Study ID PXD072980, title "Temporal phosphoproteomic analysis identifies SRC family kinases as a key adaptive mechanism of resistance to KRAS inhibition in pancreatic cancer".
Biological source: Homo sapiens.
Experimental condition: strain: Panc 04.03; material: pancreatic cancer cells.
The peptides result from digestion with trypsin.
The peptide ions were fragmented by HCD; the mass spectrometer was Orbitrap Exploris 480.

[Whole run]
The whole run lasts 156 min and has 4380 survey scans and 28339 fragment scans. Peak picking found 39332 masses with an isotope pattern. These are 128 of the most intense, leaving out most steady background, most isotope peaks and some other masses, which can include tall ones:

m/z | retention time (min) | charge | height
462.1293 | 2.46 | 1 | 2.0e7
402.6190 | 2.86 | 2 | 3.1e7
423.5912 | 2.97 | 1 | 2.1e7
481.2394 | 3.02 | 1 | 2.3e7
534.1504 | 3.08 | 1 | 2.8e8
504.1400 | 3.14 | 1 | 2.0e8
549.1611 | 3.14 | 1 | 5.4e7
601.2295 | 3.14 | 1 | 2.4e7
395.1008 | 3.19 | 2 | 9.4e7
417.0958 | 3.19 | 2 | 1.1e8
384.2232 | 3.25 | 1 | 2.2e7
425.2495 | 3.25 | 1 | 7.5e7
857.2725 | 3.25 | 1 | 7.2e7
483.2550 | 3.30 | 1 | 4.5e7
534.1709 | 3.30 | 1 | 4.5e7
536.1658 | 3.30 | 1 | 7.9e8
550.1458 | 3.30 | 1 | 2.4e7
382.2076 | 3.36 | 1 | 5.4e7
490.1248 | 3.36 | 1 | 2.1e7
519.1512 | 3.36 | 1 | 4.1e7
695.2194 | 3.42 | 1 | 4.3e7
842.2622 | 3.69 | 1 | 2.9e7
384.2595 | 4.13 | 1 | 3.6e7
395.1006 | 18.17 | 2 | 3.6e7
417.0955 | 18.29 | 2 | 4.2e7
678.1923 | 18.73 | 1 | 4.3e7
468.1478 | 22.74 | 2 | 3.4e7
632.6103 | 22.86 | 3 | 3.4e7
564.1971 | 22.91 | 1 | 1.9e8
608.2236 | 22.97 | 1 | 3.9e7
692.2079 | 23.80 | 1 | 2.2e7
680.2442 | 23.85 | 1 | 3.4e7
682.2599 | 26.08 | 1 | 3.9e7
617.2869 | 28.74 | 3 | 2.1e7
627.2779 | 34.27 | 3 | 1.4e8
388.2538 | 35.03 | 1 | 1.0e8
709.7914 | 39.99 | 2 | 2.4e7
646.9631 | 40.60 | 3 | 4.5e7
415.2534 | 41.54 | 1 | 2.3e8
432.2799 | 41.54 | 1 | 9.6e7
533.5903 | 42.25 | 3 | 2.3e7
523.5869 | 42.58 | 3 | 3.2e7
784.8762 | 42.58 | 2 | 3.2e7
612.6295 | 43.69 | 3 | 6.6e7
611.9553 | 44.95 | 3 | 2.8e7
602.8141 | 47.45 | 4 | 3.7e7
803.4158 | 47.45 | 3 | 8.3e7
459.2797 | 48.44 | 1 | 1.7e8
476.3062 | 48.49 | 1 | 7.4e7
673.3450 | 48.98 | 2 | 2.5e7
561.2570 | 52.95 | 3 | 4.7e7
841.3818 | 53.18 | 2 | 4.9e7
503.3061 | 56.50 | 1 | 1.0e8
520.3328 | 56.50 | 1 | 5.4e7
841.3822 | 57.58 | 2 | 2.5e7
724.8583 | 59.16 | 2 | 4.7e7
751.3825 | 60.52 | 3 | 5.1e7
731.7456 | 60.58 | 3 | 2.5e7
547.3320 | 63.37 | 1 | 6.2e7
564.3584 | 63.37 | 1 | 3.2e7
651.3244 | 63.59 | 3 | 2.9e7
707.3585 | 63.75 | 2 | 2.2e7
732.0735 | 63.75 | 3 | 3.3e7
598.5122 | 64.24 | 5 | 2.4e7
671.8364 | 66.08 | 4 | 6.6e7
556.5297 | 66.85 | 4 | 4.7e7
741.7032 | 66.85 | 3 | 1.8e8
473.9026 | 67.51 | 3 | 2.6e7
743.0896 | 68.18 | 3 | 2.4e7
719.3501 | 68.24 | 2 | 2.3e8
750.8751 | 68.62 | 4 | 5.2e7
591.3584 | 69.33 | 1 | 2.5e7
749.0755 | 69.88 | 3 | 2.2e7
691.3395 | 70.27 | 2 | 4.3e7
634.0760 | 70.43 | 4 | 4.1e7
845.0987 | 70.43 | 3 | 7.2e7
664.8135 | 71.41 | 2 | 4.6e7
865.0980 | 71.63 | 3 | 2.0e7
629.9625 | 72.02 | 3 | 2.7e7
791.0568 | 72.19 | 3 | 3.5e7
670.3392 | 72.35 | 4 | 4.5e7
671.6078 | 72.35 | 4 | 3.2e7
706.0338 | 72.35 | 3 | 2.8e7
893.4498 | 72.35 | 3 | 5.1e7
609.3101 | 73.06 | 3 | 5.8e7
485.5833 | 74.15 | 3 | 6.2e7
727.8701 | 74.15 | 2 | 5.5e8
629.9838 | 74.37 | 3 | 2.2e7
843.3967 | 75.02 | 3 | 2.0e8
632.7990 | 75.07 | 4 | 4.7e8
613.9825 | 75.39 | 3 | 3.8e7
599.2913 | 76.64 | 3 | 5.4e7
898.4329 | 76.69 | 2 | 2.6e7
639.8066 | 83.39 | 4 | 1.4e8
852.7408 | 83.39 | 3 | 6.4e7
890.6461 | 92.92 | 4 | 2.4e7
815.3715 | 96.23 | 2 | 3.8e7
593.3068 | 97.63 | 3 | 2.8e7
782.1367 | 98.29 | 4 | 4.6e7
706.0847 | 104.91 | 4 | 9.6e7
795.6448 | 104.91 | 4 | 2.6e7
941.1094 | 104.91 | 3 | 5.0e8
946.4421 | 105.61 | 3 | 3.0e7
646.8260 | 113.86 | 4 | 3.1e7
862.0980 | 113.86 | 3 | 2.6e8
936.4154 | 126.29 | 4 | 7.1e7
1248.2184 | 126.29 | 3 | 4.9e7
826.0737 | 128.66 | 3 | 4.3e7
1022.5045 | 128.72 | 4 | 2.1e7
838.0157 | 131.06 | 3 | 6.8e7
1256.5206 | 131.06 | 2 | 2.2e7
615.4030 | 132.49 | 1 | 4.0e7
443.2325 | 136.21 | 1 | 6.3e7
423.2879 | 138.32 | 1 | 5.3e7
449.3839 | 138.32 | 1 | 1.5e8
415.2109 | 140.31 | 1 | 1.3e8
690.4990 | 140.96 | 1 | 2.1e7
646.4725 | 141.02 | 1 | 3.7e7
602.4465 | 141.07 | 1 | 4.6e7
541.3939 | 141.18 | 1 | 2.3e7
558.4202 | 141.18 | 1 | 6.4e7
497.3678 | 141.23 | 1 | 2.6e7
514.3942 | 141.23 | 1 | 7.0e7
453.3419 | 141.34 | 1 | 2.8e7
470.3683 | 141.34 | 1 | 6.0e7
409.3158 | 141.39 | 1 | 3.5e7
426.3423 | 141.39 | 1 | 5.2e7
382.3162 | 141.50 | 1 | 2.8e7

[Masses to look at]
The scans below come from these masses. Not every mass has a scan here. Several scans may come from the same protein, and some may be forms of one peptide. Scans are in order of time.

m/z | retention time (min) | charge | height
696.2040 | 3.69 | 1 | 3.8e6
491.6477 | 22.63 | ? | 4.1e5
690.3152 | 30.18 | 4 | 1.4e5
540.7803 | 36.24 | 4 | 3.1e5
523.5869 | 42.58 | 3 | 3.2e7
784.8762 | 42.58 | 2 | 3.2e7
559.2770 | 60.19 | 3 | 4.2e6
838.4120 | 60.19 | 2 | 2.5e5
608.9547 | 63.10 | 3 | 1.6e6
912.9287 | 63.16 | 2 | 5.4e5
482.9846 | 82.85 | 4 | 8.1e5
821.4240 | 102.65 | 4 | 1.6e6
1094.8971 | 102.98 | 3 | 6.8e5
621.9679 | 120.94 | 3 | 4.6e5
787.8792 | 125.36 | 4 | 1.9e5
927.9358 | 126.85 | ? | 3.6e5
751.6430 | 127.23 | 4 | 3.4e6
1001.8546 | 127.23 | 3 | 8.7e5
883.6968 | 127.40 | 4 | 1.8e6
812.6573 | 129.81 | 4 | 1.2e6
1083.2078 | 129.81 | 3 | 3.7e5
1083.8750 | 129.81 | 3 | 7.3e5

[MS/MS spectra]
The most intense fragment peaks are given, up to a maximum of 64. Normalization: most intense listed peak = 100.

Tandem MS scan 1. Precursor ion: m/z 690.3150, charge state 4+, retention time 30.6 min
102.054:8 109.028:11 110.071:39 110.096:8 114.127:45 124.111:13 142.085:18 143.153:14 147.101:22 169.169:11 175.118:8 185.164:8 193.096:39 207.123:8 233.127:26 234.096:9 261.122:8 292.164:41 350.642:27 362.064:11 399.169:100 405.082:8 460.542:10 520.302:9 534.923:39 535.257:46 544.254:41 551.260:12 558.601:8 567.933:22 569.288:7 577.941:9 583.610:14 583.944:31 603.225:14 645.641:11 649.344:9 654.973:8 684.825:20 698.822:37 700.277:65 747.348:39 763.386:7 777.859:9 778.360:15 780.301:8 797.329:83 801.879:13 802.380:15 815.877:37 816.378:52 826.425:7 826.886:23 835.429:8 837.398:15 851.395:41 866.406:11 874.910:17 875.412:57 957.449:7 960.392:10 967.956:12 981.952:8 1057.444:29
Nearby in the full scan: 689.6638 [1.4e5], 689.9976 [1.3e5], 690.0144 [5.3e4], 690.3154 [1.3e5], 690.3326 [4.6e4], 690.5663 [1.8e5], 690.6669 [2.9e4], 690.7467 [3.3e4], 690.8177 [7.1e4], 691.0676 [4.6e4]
Peak labels: 175.118 [y1 +R], 603.225 [y4 +GY(+79.97)Q], 700.277 [y5 +P], 350.642 [y5 2+], 797.329 [y6 +P], 399.169 [y6 2+], 960.392 [y7 +Y], 1057.444 [y8 +P], 520.302 [b3 +(+304.21)-GTG], 649.344 [b4 +E], 763.386 [b5 +N], 698.822 [b10 2+], 747.348 [b11 2+ +P], 815.877 [b12 2+ +H], 544.254 [b12 3+], 851.395 [b13 2+ +A], 567.933 [b13 3+], 780.301 [y6-NH3], 233.127 [internal-PY-CO], 261.122 [internal-PY], 102.054 [imm E], 110.071 [imm H], 816.378 [b12 2+ iso1]
Match: (+304.21)-GTGENSTC(+57.02)REPHAPYPPGY(+79.97)QR, 0.99
From: Protocadherin Fat 1 (FAT1, Q14517)

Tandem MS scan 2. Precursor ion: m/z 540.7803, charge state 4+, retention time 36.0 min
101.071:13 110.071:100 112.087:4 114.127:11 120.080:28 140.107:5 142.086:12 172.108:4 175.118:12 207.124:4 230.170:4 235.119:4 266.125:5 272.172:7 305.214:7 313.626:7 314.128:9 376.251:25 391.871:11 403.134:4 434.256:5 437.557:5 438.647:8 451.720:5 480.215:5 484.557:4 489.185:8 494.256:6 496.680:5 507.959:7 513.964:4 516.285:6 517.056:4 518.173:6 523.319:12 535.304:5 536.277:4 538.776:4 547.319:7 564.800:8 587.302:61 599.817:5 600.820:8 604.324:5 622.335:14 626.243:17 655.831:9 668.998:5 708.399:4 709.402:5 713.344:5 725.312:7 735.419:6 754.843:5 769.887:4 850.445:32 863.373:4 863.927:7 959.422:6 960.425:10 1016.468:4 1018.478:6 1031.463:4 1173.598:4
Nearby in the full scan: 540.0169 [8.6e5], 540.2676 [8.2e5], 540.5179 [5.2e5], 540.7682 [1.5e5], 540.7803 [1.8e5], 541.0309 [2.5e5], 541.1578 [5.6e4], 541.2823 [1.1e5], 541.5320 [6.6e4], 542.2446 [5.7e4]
Peak labels: 175.118 [y1 +R], 272.172 [y2 +P], 538.776 [y5 2+ +Y(+79.97)EK(+304.21)], 1173.598 [y6 +P], 587.302 [y6 2+], 391.871 [y6 3+], 655.831 [y7 2+ +H], 437.557 [y7 3+], 713.344 [y8 2+ +D], 769.887 [y9 2+ +L], 863.927 [y11 2+ +TS], 434.256 [b1 +(+304.21)-E], 535.304 [b2 +T], 622.335 [b3 +S], 735.419 [b4 +L], 850.445 [b5 +D], 494.256 [b6 2+ +H], 604.324 [b3-H2O], 516.285 [prec-H3PO4 4+], 536.277 [prec-H2O 4+], 207.124 [internal-HP-CO], 235.119 [internal-HP], 110.071 [imm H], 112.087 [imm R-NH3], 305.214 [tag ion]
Match: (+304.21)-ETSLDHPY(+79.97)EK(+304.21)PR, 0.99
From: Innate immunity activator protein (INAVA, Q3KP66)

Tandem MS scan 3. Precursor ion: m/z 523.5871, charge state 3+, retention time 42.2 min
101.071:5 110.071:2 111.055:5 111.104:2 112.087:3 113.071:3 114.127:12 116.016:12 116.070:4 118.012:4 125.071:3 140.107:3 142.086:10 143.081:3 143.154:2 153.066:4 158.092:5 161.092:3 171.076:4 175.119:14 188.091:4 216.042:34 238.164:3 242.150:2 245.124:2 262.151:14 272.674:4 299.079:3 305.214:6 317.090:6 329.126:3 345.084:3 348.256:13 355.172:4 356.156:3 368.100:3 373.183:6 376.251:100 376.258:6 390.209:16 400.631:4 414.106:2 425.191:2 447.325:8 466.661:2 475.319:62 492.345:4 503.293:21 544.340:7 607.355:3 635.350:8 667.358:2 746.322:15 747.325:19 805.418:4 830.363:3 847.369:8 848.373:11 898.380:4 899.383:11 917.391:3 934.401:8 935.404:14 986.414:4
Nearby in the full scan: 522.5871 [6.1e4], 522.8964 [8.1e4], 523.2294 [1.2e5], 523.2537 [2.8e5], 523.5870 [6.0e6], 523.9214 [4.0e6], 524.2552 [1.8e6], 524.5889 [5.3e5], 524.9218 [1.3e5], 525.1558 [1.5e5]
Peak labels: 175.119 [y1 +R], 262.151 [y2 +S], 390.209 [y3 +Q], 503.293 [y4 +L], 746.322 [y5 +Y(+79.97)], 847.369 [y6 +T], 934.401 [y7 +S], 376.251 [b1 +(+304.21)-A], 475.319 [b2 +V], 635.350 [b3 +C(+57.02)], 158.092 [y1-NH3], 245.124 [y2-NH3], 373.183 [y3-NH3], 805.418 [b5-H2O], 348.256 [a1], 447.325 [a2], 607.355 [a3], 242.150 [internal-LQ], 317.090 [internal-TY(+79.97)-CO], 345.084 [internal-TY(+79.97)], 101.071 [imm Q], 112.087 [imm R-NH3], 216.042 [imm Y(ph)], 305.214 [tag ion]
Match: (+304.21)-AVC(+57.02)STY(+79.97)LQSR, 0.99
From: Homeodomain-interacting protein kinase 1 (HIPK1, Q86Z02) (or a close relative)

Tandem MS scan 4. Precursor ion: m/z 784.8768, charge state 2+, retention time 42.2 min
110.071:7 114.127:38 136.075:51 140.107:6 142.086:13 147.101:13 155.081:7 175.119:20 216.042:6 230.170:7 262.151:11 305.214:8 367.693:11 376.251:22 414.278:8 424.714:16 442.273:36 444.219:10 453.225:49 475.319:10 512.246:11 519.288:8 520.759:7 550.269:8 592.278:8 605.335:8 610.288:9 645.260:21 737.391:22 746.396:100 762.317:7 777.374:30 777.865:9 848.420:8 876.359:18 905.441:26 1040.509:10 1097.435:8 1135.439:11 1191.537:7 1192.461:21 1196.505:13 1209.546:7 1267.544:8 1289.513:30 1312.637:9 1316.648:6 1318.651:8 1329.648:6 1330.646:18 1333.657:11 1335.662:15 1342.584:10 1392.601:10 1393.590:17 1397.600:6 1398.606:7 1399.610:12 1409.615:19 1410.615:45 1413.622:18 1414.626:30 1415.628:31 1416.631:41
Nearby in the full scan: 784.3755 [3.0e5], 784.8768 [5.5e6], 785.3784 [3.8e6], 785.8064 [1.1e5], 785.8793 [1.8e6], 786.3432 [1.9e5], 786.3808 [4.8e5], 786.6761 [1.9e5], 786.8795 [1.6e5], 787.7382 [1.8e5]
Same neutral mass as scan 3, in a different charge state and at about the same time. The peaks in common include that scan's b1, b2, y1 and y2.
Peak labels: 175.119 [y1 +R], 262.151 [y2 +S], 376.251 [b1 +(+304.21)-A], 475.319 [b2 +V], 136.075 [imm Y], 216.042 [imm Y(ph)], 305.214 [tag ion]
Match: (+304.21)-AVC(+57.02)STY(+79.97)LQSR, 0.65; (+304.21)-AVC(+57.02)S(+79.97)TYLQSR, 0.15; (+304.21)-AVC(+57.02)ST(+79.97)YLQSR, 0.10
The site of the modification is ambiguous.
From: Homeodomain-interacting protein kinase 1 (HIPK1, Q86Z02) (or a close relative)

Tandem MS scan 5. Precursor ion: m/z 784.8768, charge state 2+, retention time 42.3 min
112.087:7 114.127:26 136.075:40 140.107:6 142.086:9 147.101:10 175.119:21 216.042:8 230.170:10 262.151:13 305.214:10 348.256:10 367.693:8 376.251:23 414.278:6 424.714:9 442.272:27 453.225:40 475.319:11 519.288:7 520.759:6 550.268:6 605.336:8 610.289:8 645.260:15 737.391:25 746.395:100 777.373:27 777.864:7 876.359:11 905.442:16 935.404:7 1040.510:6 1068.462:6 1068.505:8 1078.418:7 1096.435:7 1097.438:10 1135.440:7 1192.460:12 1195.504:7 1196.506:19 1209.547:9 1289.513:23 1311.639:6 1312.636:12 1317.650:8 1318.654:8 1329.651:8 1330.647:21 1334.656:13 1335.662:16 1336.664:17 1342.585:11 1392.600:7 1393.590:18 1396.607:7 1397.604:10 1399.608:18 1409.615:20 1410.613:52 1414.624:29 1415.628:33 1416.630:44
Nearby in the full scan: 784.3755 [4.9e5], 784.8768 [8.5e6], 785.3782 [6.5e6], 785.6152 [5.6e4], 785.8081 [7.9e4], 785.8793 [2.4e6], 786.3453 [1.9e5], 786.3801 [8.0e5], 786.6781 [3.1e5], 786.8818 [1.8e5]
The same neutral mass as scan 3, in a different charge state and at about the same time. The peaks in common include scan 3's b1, b2, y1 and y2.
Peak labels: 175.119 [y1 +R], 262.151 [y2 +S], 376.251 [b1 +(+304.21)-A], 475.319 [b2 +V], 348.256 [a1], 112.087 [imm R-NH3], 136.075 [imm Y], 216.042 [imm Y(ph)], 305.214 [tag ion]
Match: (+304.21)-AVC(+57.02)STY(+79.97)LQSR, 0.65; (+304.21)-AVC(+57.02)S(+79.97)TYLQSR, 0.10; (+304.21)-AVC(+57.02)ST(+79.97)YLQSR, 0.10
The site of the modification is ambiguous.
From: Homeodomain-interacting protein kinase 1 (HIPK1, Q86Z02) (or a close relative)

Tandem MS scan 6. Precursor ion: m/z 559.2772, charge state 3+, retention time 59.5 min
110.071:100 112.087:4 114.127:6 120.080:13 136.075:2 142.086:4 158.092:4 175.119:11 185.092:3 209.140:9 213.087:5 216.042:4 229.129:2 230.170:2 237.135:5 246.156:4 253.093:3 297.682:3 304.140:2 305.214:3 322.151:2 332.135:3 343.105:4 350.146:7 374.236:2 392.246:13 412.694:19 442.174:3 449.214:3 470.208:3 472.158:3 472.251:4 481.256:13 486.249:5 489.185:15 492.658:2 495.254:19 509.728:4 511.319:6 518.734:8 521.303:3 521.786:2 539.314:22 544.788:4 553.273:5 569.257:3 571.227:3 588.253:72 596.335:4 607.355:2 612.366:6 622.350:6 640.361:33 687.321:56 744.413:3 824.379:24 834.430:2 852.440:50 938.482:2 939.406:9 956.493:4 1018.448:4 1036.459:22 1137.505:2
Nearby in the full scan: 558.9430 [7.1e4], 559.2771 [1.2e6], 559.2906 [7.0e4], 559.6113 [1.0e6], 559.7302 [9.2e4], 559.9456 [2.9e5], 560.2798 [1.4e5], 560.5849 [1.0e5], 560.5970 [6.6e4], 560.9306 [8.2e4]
Peak labels: 175.119 [y1 +R], 246.156 [y2 +A], 489.185 [y3 +Y(+79.97)], 588.253 [y4 +V], 687.321 [y5 +V], 824.379 [y6 +H], 412.694 [y6 2+], 939.406 [y7 +D], 470.208 [y7 2+], 1036.459 [y8 +P], 518.734 [y8 2+], 1137.505 [y9 +T], 569.257 [y9 2+], 392.246 [b1 +(+304.21)-S], 539.314 [b2 +F], 640.361 [b3 +T], 852.440 [b5 +PD], 495.254 [b6 2+ +H], 544.788 [b7 2+ +V], 158.092 [y1-NH3], 229.129 [y2-NH3], 472.158 [y3-NH3], 571.227 [y4-NH3], 1018.448 [y8-H2O], 509.728 [y8-H2O 2+], 521.303 [b2-H2O], 622.350 [b3-H2O], 834.430 [b5-H2O], 486.249 [b6-H2O 2+], 511.319 [a2], 612.366 [a3], 553.273 [prec-H2O 3+], 185.092 [internal-PD-CO], 209.140 [internal-HV-CO], 213.087 [internal-PD], 237.135 [internal-HV], 253.093 [internal-DH], 343.105 [internal-VY(+79.97)], 350.146 [internal-PDH], 442.174 [internal-VVY(+79.97)], 449.214 [internal-PDHV], 110.071 [imm H], 112.087 [imm R-NH3], 120.080 [imm F], 136.075 [imm Y], 216.042 [imm Y(ph)], 305.214 [tag ion]
Match: (+304.21)-SFTPDHVVY(+79.97)AR, 0.99
From: Caveolae-associated protein 1 (CAVIN1, Q6NZI2)

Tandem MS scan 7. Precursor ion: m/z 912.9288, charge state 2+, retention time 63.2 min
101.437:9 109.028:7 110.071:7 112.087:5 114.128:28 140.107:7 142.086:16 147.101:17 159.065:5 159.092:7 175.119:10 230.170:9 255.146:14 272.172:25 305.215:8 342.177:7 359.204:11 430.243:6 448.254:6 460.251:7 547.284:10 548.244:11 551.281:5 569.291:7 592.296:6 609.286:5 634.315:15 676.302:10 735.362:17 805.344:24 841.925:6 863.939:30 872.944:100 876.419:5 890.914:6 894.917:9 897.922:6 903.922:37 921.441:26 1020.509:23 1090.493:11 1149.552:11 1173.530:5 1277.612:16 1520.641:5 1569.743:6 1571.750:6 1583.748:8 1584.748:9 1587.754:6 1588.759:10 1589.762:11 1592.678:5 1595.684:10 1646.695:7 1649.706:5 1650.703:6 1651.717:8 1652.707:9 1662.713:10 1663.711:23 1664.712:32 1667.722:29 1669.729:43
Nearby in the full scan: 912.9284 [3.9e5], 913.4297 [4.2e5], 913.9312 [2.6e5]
Peak labels: 175.119 [y1 +R], 272.172 [y2 +P], 359.204 [y3 +S], 460.251 [y4 +T], 547.284 [y5 +S], 634.315 [y6 +S], 735.362 [y7 +T], 921.441 [y8 +W], 1020.509 [y9 +V], 1149.552 [y10 +E], 1277.612 [y11 +Q], 548.244 [b1 +(+304.21)-Y(+79.97)], 676.302 [b2 +Q], 805.344 [b3 +E], 1090.493 [b5 +VW], 255.146 [y2-NH3], 342.177 [y3-NH3], 1173.530 [b6-H2O], 863.939 [prec-H3PO4 2+], 903.922 [prec-H2O 2+], 112.087 [imm R-NH3], 159.092 [imm W], 305.215 [tag ion]
Match: (+304.21)-Y(+79.97)QEVWTSSTSPR, 0.99
From: Inactive tyrosine-protein kinase PEAK1 (PEAK1, Q9H792)

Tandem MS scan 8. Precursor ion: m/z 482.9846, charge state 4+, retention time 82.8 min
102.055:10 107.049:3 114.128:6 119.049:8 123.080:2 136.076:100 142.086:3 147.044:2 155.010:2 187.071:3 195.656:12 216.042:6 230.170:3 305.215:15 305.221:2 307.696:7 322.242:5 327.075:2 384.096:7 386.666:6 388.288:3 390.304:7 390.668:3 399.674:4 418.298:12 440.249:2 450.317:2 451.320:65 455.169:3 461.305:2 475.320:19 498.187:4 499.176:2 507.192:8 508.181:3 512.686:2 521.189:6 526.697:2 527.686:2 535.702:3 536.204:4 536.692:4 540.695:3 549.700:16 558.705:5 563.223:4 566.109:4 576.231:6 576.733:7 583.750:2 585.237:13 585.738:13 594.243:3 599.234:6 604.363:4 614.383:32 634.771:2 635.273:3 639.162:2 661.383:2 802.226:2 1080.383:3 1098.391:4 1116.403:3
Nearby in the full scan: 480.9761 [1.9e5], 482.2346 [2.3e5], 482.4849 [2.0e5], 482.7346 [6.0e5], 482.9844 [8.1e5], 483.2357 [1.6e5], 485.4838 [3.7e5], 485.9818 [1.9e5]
Peak labels: none
Match: unknown

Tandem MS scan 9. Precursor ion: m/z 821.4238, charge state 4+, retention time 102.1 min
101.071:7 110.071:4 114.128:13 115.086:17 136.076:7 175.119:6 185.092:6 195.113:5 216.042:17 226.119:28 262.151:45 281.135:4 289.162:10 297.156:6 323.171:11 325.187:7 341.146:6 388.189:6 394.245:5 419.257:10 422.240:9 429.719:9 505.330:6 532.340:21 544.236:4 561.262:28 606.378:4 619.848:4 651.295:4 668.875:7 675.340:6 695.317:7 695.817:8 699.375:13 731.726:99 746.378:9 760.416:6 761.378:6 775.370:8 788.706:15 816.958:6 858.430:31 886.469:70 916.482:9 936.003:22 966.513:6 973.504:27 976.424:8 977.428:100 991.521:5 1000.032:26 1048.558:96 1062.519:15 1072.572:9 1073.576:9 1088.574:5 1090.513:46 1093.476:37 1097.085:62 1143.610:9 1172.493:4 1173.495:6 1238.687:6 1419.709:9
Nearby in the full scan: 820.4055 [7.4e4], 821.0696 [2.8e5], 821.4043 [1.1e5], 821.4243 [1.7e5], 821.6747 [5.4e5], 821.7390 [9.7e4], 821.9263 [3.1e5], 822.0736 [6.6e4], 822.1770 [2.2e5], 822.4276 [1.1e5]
Peak labels: 175.119 [y1 +R], 262.151 [y2 +S], 561.262 [y5 +PSD], 281.135 [y5 2+], 761.378 [y7 +SI], 858.430 [y8 +P], 429.719 [y8 2+], 1419.709 [y13], 886.469 [y16 2+ +PVR], 936.003 [y17 2+ +V], 1000.032 [y18 2+ +Q], 1048.558 [y19 2+ +P], 699.375 [y19 3+], 1097.085 [y20 2+ +P], 731.726 [y20 3+], 419.257 [b1 +(+304.21)-N], 532.340 [b2 +I], 775.370 [b3 +Y(+79.97)], 977.428 [b5 +SD], 1090.513 [b6 +I], 544.236 [y5-NH3], 991.521 [y18-NH3 2+], 1088.574 [y20-NH3 2+], 1062.519 [a6], 185.092 [internal-PS], 195.113 [internal-PP], 226.119 [internal-PQ], 323.171 [internal-PPQ], 325.187 [internal-PQV], 422.240 [internal-PPQV], 101.071 [imm Q], 136.076 [imm Y], 216.042 [imm Y(ph)]
Match: (+304.21)-NIY(+79.97)SDIPPQVPVRPISYTPSIPSDSR, 0.99
From: Protocadherin Fat 1 (FAT1, Q14517)

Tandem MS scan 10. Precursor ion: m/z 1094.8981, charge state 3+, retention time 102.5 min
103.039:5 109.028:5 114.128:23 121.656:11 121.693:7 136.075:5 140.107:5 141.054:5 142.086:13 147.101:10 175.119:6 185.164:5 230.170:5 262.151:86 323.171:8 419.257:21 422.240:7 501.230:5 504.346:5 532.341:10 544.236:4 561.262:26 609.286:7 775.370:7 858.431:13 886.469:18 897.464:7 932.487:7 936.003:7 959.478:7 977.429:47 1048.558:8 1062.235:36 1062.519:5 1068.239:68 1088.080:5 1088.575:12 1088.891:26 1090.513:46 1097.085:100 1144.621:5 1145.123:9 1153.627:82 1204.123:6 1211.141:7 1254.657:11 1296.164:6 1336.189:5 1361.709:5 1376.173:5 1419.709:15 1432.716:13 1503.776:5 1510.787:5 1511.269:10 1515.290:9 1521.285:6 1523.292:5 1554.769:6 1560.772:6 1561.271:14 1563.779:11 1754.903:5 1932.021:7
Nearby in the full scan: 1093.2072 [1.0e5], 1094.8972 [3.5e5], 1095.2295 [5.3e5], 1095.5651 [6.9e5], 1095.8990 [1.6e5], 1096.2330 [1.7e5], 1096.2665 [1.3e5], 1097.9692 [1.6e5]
The same neutral mass as scan 9, at another charge and at about the same time. The peaks in common include scan 9's y2, y5, y8, y13, y16 2+, y17 2+, y19 2+ and y20 2+.
Peak labels: 175.119 [y1 +R], 262.151 [y2 +S], 561.262 [y5 +PSD], 858.431 [y8 +PSI], 959.478 [y9 +T], 1419.709 [y13], 886.469 [y16 2+ +PVR], 936.003 [y17 2+ +V], 1048.558 [y19 2+ +PQ], 1097.085 [y20 2+ +P], 1153.627 [y21 2+ +I], 1211.141 [y22 2+ +D], 1254.657 [y23 2+ +S], 1376.173 [y24 2+ +Y(+79.97)], 1432.716 [y25 2+ +I], 419.257 [b1 +(+304.21)-N], 532.341 [b2 +I], 775.370 [b3 +Y(+79.97)], 977.429 [b5 +SD], 1090.513 [b6 +I], 932.487 [b13 2+], 1361.709 [b21 2+], 1511.269 [b24 2+ +PSD], 1554.769 [b25 2+ +S], 544.236 [y5-NH3], 1754.903 [y16-NH3], 1088.080 [y20-H2O 2+], 1088.575 [y20-NH3 2+], 1144.621 [y21-H2O 2+], 1145.123 [y21-NH3 2+], 1204.123 [b18-H2O 2+], 1296.164 [b20-H2O 2+], 504.346 [a2], 1062.519 [a6], 1062.235 [prec-H3PO4 3+], 1088.891 [prec-H2O 3+], 323.171 [internal-PPQ], 422.240 [internal-PPQV], 136.075 [imm Y]
Match: (+304.21)-NIY(+79.97)SDIPPQVPVRPISYTPSIPSDSR, 0.99
From: Protocadherin Fat 1 (FAT1, Q14517)

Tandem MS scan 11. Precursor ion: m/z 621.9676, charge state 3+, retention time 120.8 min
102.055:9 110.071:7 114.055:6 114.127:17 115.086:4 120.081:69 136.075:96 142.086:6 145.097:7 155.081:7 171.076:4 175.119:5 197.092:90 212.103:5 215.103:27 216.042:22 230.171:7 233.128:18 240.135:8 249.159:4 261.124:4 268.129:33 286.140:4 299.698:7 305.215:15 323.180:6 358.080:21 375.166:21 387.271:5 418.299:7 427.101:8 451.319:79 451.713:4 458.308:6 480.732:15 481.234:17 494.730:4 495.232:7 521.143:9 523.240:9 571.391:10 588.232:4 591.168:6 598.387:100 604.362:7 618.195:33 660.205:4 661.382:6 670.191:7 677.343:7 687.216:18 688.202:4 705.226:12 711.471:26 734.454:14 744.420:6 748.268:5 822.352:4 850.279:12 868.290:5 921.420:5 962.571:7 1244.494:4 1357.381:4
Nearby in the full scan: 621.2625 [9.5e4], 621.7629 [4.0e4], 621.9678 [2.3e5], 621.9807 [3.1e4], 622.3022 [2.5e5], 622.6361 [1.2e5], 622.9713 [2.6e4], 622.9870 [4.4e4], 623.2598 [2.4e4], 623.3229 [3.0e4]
Peak labels: 451.319 [y1 +K(+304.21)], 598.387 [y2 +F], 299.698 [y2 2+], 711.471 [y3 +I], 114.055 [b1 +(+42.01)-A], 215.103 [b2 +T], 286.140 [b3 +A], 197.092 [b2-H2O], 268.129 [b3-H2O], 233.128 [internal-PY-CO], 261.124 [internal-PY], 358.080 [internal-NY(+79.97)], 375.166 [internal-PYN], 521.143 [internal-YNY(+79.97)], 618.195 [internal-PYNY(+79.97)], 705.226 [internal-PYNY(+79.97)S], 868.290 [internal-PYNY(+79.97)SY], 120.081 [imm F], 136.075 [imm Y], 216.042 [imm Y(ph)], 305.215 [tag ion]
Match: (+42.01)-ATAPYNY(+79.97)SYIFK(+304.21), 0.30; (+42.01)-ATAPYNYSY(+79.97)IFK(+304.21), 0.30; (+42.01)-ATAPY(+79.97)NYSYIFK(+304.21), 0.25; (+42.01)-ATAPYNYS(+79.97)YIFK(+304.21), 0.10
The site of the modification is ambiguous.
From: Ras-related protein Rab-14 (RAB14, P61106)

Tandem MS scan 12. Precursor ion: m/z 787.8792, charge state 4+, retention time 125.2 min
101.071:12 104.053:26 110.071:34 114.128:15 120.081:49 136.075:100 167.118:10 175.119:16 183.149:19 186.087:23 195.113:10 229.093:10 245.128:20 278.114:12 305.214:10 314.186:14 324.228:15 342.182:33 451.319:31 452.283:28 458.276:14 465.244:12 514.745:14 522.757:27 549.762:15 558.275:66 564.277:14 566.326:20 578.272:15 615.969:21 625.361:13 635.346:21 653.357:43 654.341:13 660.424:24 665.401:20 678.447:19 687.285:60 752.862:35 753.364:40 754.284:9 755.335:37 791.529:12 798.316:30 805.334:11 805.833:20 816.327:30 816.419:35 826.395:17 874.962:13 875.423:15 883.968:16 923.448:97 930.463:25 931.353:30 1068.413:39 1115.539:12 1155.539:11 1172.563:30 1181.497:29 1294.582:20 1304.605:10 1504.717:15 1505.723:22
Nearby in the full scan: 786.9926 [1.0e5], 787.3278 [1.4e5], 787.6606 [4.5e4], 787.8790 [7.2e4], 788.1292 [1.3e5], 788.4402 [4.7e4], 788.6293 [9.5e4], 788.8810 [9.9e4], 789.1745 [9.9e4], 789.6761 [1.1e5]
Peak labels: 175.119 [y1 +R], 687.285 [y5], 816.327 [y6 +E], 931.353 [y7 +D], 1068.413 [y8 +H], 1181.497 [y9 +I], 1294.582 [y10 +I], 1504.717 [y12 +PI], 752.862 [y12 2+], 826.395 [y13 2+ +F], 923.448 [y15 2+ +PP], 615.969 [y15 3+], 452.283 [b1 +(+304.21)-F], 566.326 [b2 +N], 653.357 [b3 +S], 816.419 [b4 +Y], 930.463 [b5 +N], 1115.539 [b7 +NA], 1172.563 [b8 +G], 798.316 [y6-H2O], 635.346 [b3-H2O], 1155.539 [b8-NH3], 625.361 [a3], 167.118 [internal-PP-CO], 186.087 [internal-NA], 195.113 [internal-PP], 229.093 [internal-NN], 245.128 [internal-PF], 278.114 [internal-YN], 324.228 [internal-PII], 342.182 [internal-PPF], 665.401 [internal-PPFPII], 104.053 [imm M], 110.071 [imm H], 120.081 [imm F], 136.075 [imm Y], 305.214 [tag ion], 753.364 [y12 2+ iso1], 1505.723 [y12 iso1]
Match: (+304.21)-FNSYNNAGMPPFPIIIHDEPTY(+79.97)AR, 0.99
From: Inactive tyrosine-protein kinase PEAK1 (PEAK1, Q9H792)

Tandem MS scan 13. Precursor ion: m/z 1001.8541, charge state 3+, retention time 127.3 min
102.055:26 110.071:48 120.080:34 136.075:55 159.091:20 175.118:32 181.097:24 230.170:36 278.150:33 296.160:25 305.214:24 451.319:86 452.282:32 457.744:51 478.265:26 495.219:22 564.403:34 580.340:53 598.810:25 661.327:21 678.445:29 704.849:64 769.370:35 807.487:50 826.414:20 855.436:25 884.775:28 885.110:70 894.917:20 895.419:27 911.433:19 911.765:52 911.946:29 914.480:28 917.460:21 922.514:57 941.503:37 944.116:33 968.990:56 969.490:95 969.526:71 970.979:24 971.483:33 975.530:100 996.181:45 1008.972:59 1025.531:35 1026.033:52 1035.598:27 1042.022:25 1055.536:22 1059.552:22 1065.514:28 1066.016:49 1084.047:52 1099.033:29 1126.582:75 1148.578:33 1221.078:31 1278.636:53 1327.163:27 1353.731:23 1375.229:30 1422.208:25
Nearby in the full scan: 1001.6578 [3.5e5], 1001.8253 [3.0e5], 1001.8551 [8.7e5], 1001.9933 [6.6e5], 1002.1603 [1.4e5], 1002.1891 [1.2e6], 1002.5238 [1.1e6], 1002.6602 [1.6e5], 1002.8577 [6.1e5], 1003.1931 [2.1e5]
Peak labels: 451.319 [y1 +K(+304.21)], 564.403 [y2 +L], 678.445 [y3 +N], 807.487 [y4 +E], 922.514 [y5 +D], 1035.598 [y6 +I], 1353.731 [y9 +GNF], 661.327 [b2 +(+304.21)-Y(+79.97)L], 914.480 [b4 +PR], 457.744 [b4 2+], 598.810 [b7 2+ +PAN], 704.849 [b9 2+ +PD], 769.370 [b10 2+ +E], 1099.033 [b16 2+], 996.181 [prec-NH3 3+], 495.219 [internal-PANPD], 102.055 [imm E], 120.080 [imm F], 136.075 [imm Y], 305.214 [tag ion]
Match: (+304.21)-Y(+79.97)LPRPANPDEIGNFIDENLK(+304.21), 0.99
From: Cadherin-1 (CDH1, P12830)

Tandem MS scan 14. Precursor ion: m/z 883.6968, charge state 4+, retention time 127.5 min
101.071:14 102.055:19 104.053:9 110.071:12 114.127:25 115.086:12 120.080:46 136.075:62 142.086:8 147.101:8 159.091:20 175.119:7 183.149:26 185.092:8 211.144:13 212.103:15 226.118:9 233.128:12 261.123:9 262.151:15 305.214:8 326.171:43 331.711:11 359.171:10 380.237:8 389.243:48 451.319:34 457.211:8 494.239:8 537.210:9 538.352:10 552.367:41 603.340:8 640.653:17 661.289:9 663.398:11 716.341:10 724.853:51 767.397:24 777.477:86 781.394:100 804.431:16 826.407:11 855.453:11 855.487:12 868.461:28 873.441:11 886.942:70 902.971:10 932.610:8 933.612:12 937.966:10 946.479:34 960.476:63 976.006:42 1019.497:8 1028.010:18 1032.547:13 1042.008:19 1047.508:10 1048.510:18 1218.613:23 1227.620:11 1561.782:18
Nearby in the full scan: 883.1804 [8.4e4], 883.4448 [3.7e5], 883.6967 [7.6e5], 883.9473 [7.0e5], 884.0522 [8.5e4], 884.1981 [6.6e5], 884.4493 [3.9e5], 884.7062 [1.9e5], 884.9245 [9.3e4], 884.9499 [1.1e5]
Peak labels: 451.319 [y1 +K(+304.21)], 552.367 [y2 +T], 777.477 [y4 +PQ], 389.243 [y4 2+], 603.340 [b7 2+], 724.853 [b8 2+ +Y(+79.97)], 1561.782 [b9 +L], 781.394 [b9 2+], 886.942 [b11 2+ +PN], 960.476 [b12 2+ +F], 1042.008 [b13 2+ +Y], 663.398 [y3-NH3], 331.711 [y3-H2O 2+], 380.237 [y4-H2O 2+], 716.341 [b8-NH3 2+], 183.149 [internal-LP-CO], 211.144 [internal-LP], 212.103 [internal-PN], 226.118 [internal-PQ], 233.128 [internal-YP-CO], 261.123 [internal-YP], 326.171 [internal-PLD], 359.171 [internal-PNF], 457.211 [internal-PLDM], 101.071 [imm Q], 102.055 [imm E], 104.053 [imm M], 120.080 [imm F], 136.075 [imm Y], 305.214 [tag ion]
Match: (+304.21)-QRFNLNQY(+79.97)LPNFYPLDMSEPQTK(+304.21), 0.90
From: Protocadherin Fat 1 (FAT1, Q14517)

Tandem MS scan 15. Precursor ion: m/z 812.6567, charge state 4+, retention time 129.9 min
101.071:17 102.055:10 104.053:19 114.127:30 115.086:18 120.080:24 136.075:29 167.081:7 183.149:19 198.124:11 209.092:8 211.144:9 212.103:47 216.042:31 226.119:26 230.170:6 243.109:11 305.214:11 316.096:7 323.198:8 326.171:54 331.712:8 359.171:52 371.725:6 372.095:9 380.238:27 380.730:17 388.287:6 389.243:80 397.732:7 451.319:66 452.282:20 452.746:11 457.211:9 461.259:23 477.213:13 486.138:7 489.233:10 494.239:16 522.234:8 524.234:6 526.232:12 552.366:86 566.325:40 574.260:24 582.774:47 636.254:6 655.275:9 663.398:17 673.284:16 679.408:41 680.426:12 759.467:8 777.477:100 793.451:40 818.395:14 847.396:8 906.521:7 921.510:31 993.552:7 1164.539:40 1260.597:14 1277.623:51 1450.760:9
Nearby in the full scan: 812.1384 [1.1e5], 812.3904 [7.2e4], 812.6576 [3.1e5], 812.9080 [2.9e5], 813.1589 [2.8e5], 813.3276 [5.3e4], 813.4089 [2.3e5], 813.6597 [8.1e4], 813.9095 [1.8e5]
Compared with scan 14, the neutral mass is about 284.16 Da lighter. The peaks in common include that scan's y1, y2, y4 and y4 2+. Shifted by that mass: that scan's b9 to 1277.623 (b7 here).
Peak labels: 451.319 [y1 +K(+304.21)], 552.366 [y2 +T], 680.426 [y3 +Q], 777.477 [y4 +P], 389.243 [y4 2+], 906.521 [y5 +E], 993.552 [y6 +S], 452.282 [b1 +(+304.21)-F], 566.325 [b2 +N], 679.408 [b3 +L], 793.451 [b4 +N], 921.510 [b5 +Q], 1164.539 [b6 +Y(+79.97)], 1277.623 [b7 +L], 663.398 [y3-NH3], 331.712 [y3-H2O 2+], 759.467 [y4-H2O], 380.238 [y4-H2O 2+], 380.730 [y4-NH3 2+], 1260.597 [b7-NH3], 183.149 [internal-LP-CO], 198.124 [internal-PQ-CO], 211.144 [internal-LP], 212.103 [internal-PN], 226.119 [internal-PQ], 243.109 [internal-NQ], 326.171 [internal-PLD], 359.171 [internal-PNF], 372.095 [internal-QY(+79.97)], 457.211 [internal-PLDM], 486.138 [internal-NQY(+79.97)], 489.233 [internal-YPLD], 522.234 [internal-PNFY], 673.284 [internal-PLDMSE], 101.071 [imm Q], 102.055 [imm E], 104.053 [imm M], 120.080 [imm F], 136.075 [imm Y], 216.042 [imm Y(ph)], 305.214 [tag ion]
Match: (+304.21)-FNLNQY(+79.97)LPNFYPLDMSEPQTK(+304.21), 0.99
From: Protocadherin Fat 1 (FAT1, Q14517)

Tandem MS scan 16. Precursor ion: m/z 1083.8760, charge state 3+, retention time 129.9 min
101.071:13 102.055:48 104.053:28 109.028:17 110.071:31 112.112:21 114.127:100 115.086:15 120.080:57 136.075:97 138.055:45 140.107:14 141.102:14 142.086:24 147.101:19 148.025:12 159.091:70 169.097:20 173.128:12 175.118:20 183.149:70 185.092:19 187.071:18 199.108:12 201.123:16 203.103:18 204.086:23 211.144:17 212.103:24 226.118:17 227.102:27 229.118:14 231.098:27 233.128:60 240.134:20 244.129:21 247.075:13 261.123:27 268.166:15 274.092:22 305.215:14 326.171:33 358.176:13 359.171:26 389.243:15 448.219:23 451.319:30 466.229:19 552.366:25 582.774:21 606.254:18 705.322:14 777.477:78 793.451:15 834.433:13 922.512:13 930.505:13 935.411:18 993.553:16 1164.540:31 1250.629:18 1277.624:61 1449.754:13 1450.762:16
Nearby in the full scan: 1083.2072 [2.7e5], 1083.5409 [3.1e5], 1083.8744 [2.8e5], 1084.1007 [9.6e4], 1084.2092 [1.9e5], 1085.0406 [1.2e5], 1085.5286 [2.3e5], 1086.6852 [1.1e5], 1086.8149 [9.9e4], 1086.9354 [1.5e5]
Peak labels: 451.319 [y1 +K(+304.21)], 552.366 [y2 +T], 777.477 [y4 +PQ], 389.243 [y4 2+], 993.553 [y6 +SE], 1449.754 [y10], 793.451 [b4], 1164.540 [b6 +QY(+79.97)], 1277.624 [b7 +L], 326.171 [internal-PLD], 359.171 [internal-PNF], 101.071 [imm Q], 102.055 [imm E], 104.053 [imm M], 120.080 [imm F], 136.075 [imm Y], 305.215 [tag ion], 1450.762 [y10 iso1]
Match: (+304.21)-FNLNQY(+79.97)LPNFYPLDMSEPQTK(+304.21) with an M+2 precursor, 0.90
From: Protocadherin Fat 1 (FAT1, Q14517)

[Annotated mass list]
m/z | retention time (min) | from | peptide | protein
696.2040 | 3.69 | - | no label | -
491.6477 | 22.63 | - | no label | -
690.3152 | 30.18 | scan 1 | (+304.21)-GTGENSTC(+57.02)REPHAPYPPGY(+79.97)QR | FAT1
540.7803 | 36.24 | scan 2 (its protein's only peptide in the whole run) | (+304.21)-ETSLDHPY(+79.97)EK(+304.21)PR | INAVA (rests on one peptide)
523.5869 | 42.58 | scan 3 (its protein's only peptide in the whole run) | (+304.21)-AVC(+57.02)STY(+79.97)LQSR | HIPK1 (or a close relative) (rests on one peptide)
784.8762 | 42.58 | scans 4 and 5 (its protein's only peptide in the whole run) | (+304.21)-AVC(+57.02)STY(+79.97)LQSR (site uncertain) | HIPK1 (or a close relative) (rests on one peptide)
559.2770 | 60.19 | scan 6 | (+304.21)-SFTPDHVVY(+79.97)AR | CAVIN1
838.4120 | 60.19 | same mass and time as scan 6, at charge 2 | (+304.21)-SFTPDHVVY(+79.97)AR | CAVIN1
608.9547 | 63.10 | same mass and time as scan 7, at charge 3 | (+304.21)-Y(+79.97)QEVWTSSTSPR | PEAK1
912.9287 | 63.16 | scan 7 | (+304.21)-Y(+79.97)QEVWTSSTSPR | PEAK1
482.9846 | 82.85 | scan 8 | no label | -
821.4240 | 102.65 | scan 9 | (+304.21)-NIY(+79.97)SDIPPQVPVRPISYTPSIPSDSR | FAT1
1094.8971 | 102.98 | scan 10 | (+304.21)-NIY(+79.97)SDIPPQVPVRPISYTPSIPSDSR | FAT1
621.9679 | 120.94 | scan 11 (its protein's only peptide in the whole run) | (+42.01)-ATAPYNY(+79.97)SYIFK(+304.21) (site uncertain) | RAB14 (rests on one peptide)
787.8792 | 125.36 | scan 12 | (+304.21)-FNSYNNAGMPPFPIIIHDEPTY(+79.97)AR | PEAK1
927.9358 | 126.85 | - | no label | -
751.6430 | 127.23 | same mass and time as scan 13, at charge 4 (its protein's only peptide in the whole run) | (+304.21)-Y(+79.97)LPRPANPDEIGNFIDENLK(+304.21) | CDH1 (rests on one peptide)
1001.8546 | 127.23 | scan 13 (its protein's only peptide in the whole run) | (+304.21)-Y(+79.97)LPRPANPDEIGNFIDENLK(+304.21) | CDH1 (rests on one peptide)
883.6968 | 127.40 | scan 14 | (+304.21)-QRFNLNQY(+79.97)LPNFYPLDMSEPQTK(+304.21) | FAT1
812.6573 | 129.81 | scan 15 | (+304.21)-FNLNQY(+79.97)LPNFYPLDMSEPQTK(+304.21) | FAT1
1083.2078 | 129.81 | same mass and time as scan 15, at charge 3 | (+304.21)-FNLNQY(+79.97)LPNFYPLDMSEPQTK(+304.21) | FAT1
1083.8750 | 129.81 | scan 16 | (+304.21)-FNLNQY(+79.97)LPNFYPLDMSEPQTK(+304.21) with an M+2 precursor | FAT1

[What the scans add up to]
- Scans 1, 9, 10, 14, 15 and 16: 4 peptides of Protocadherin Fat 1 (FAT1, Q14517). These scans cover residues 4240-4265 and 4482-4525 of its 4588 residues.
- Scans 7 and 12: 2 peptides of Inactive tyrosine-protein kinase PEAK1 (PEAK1, Q9H792). These scans cover residues 531-542 and 595-618 of its 1746 residues.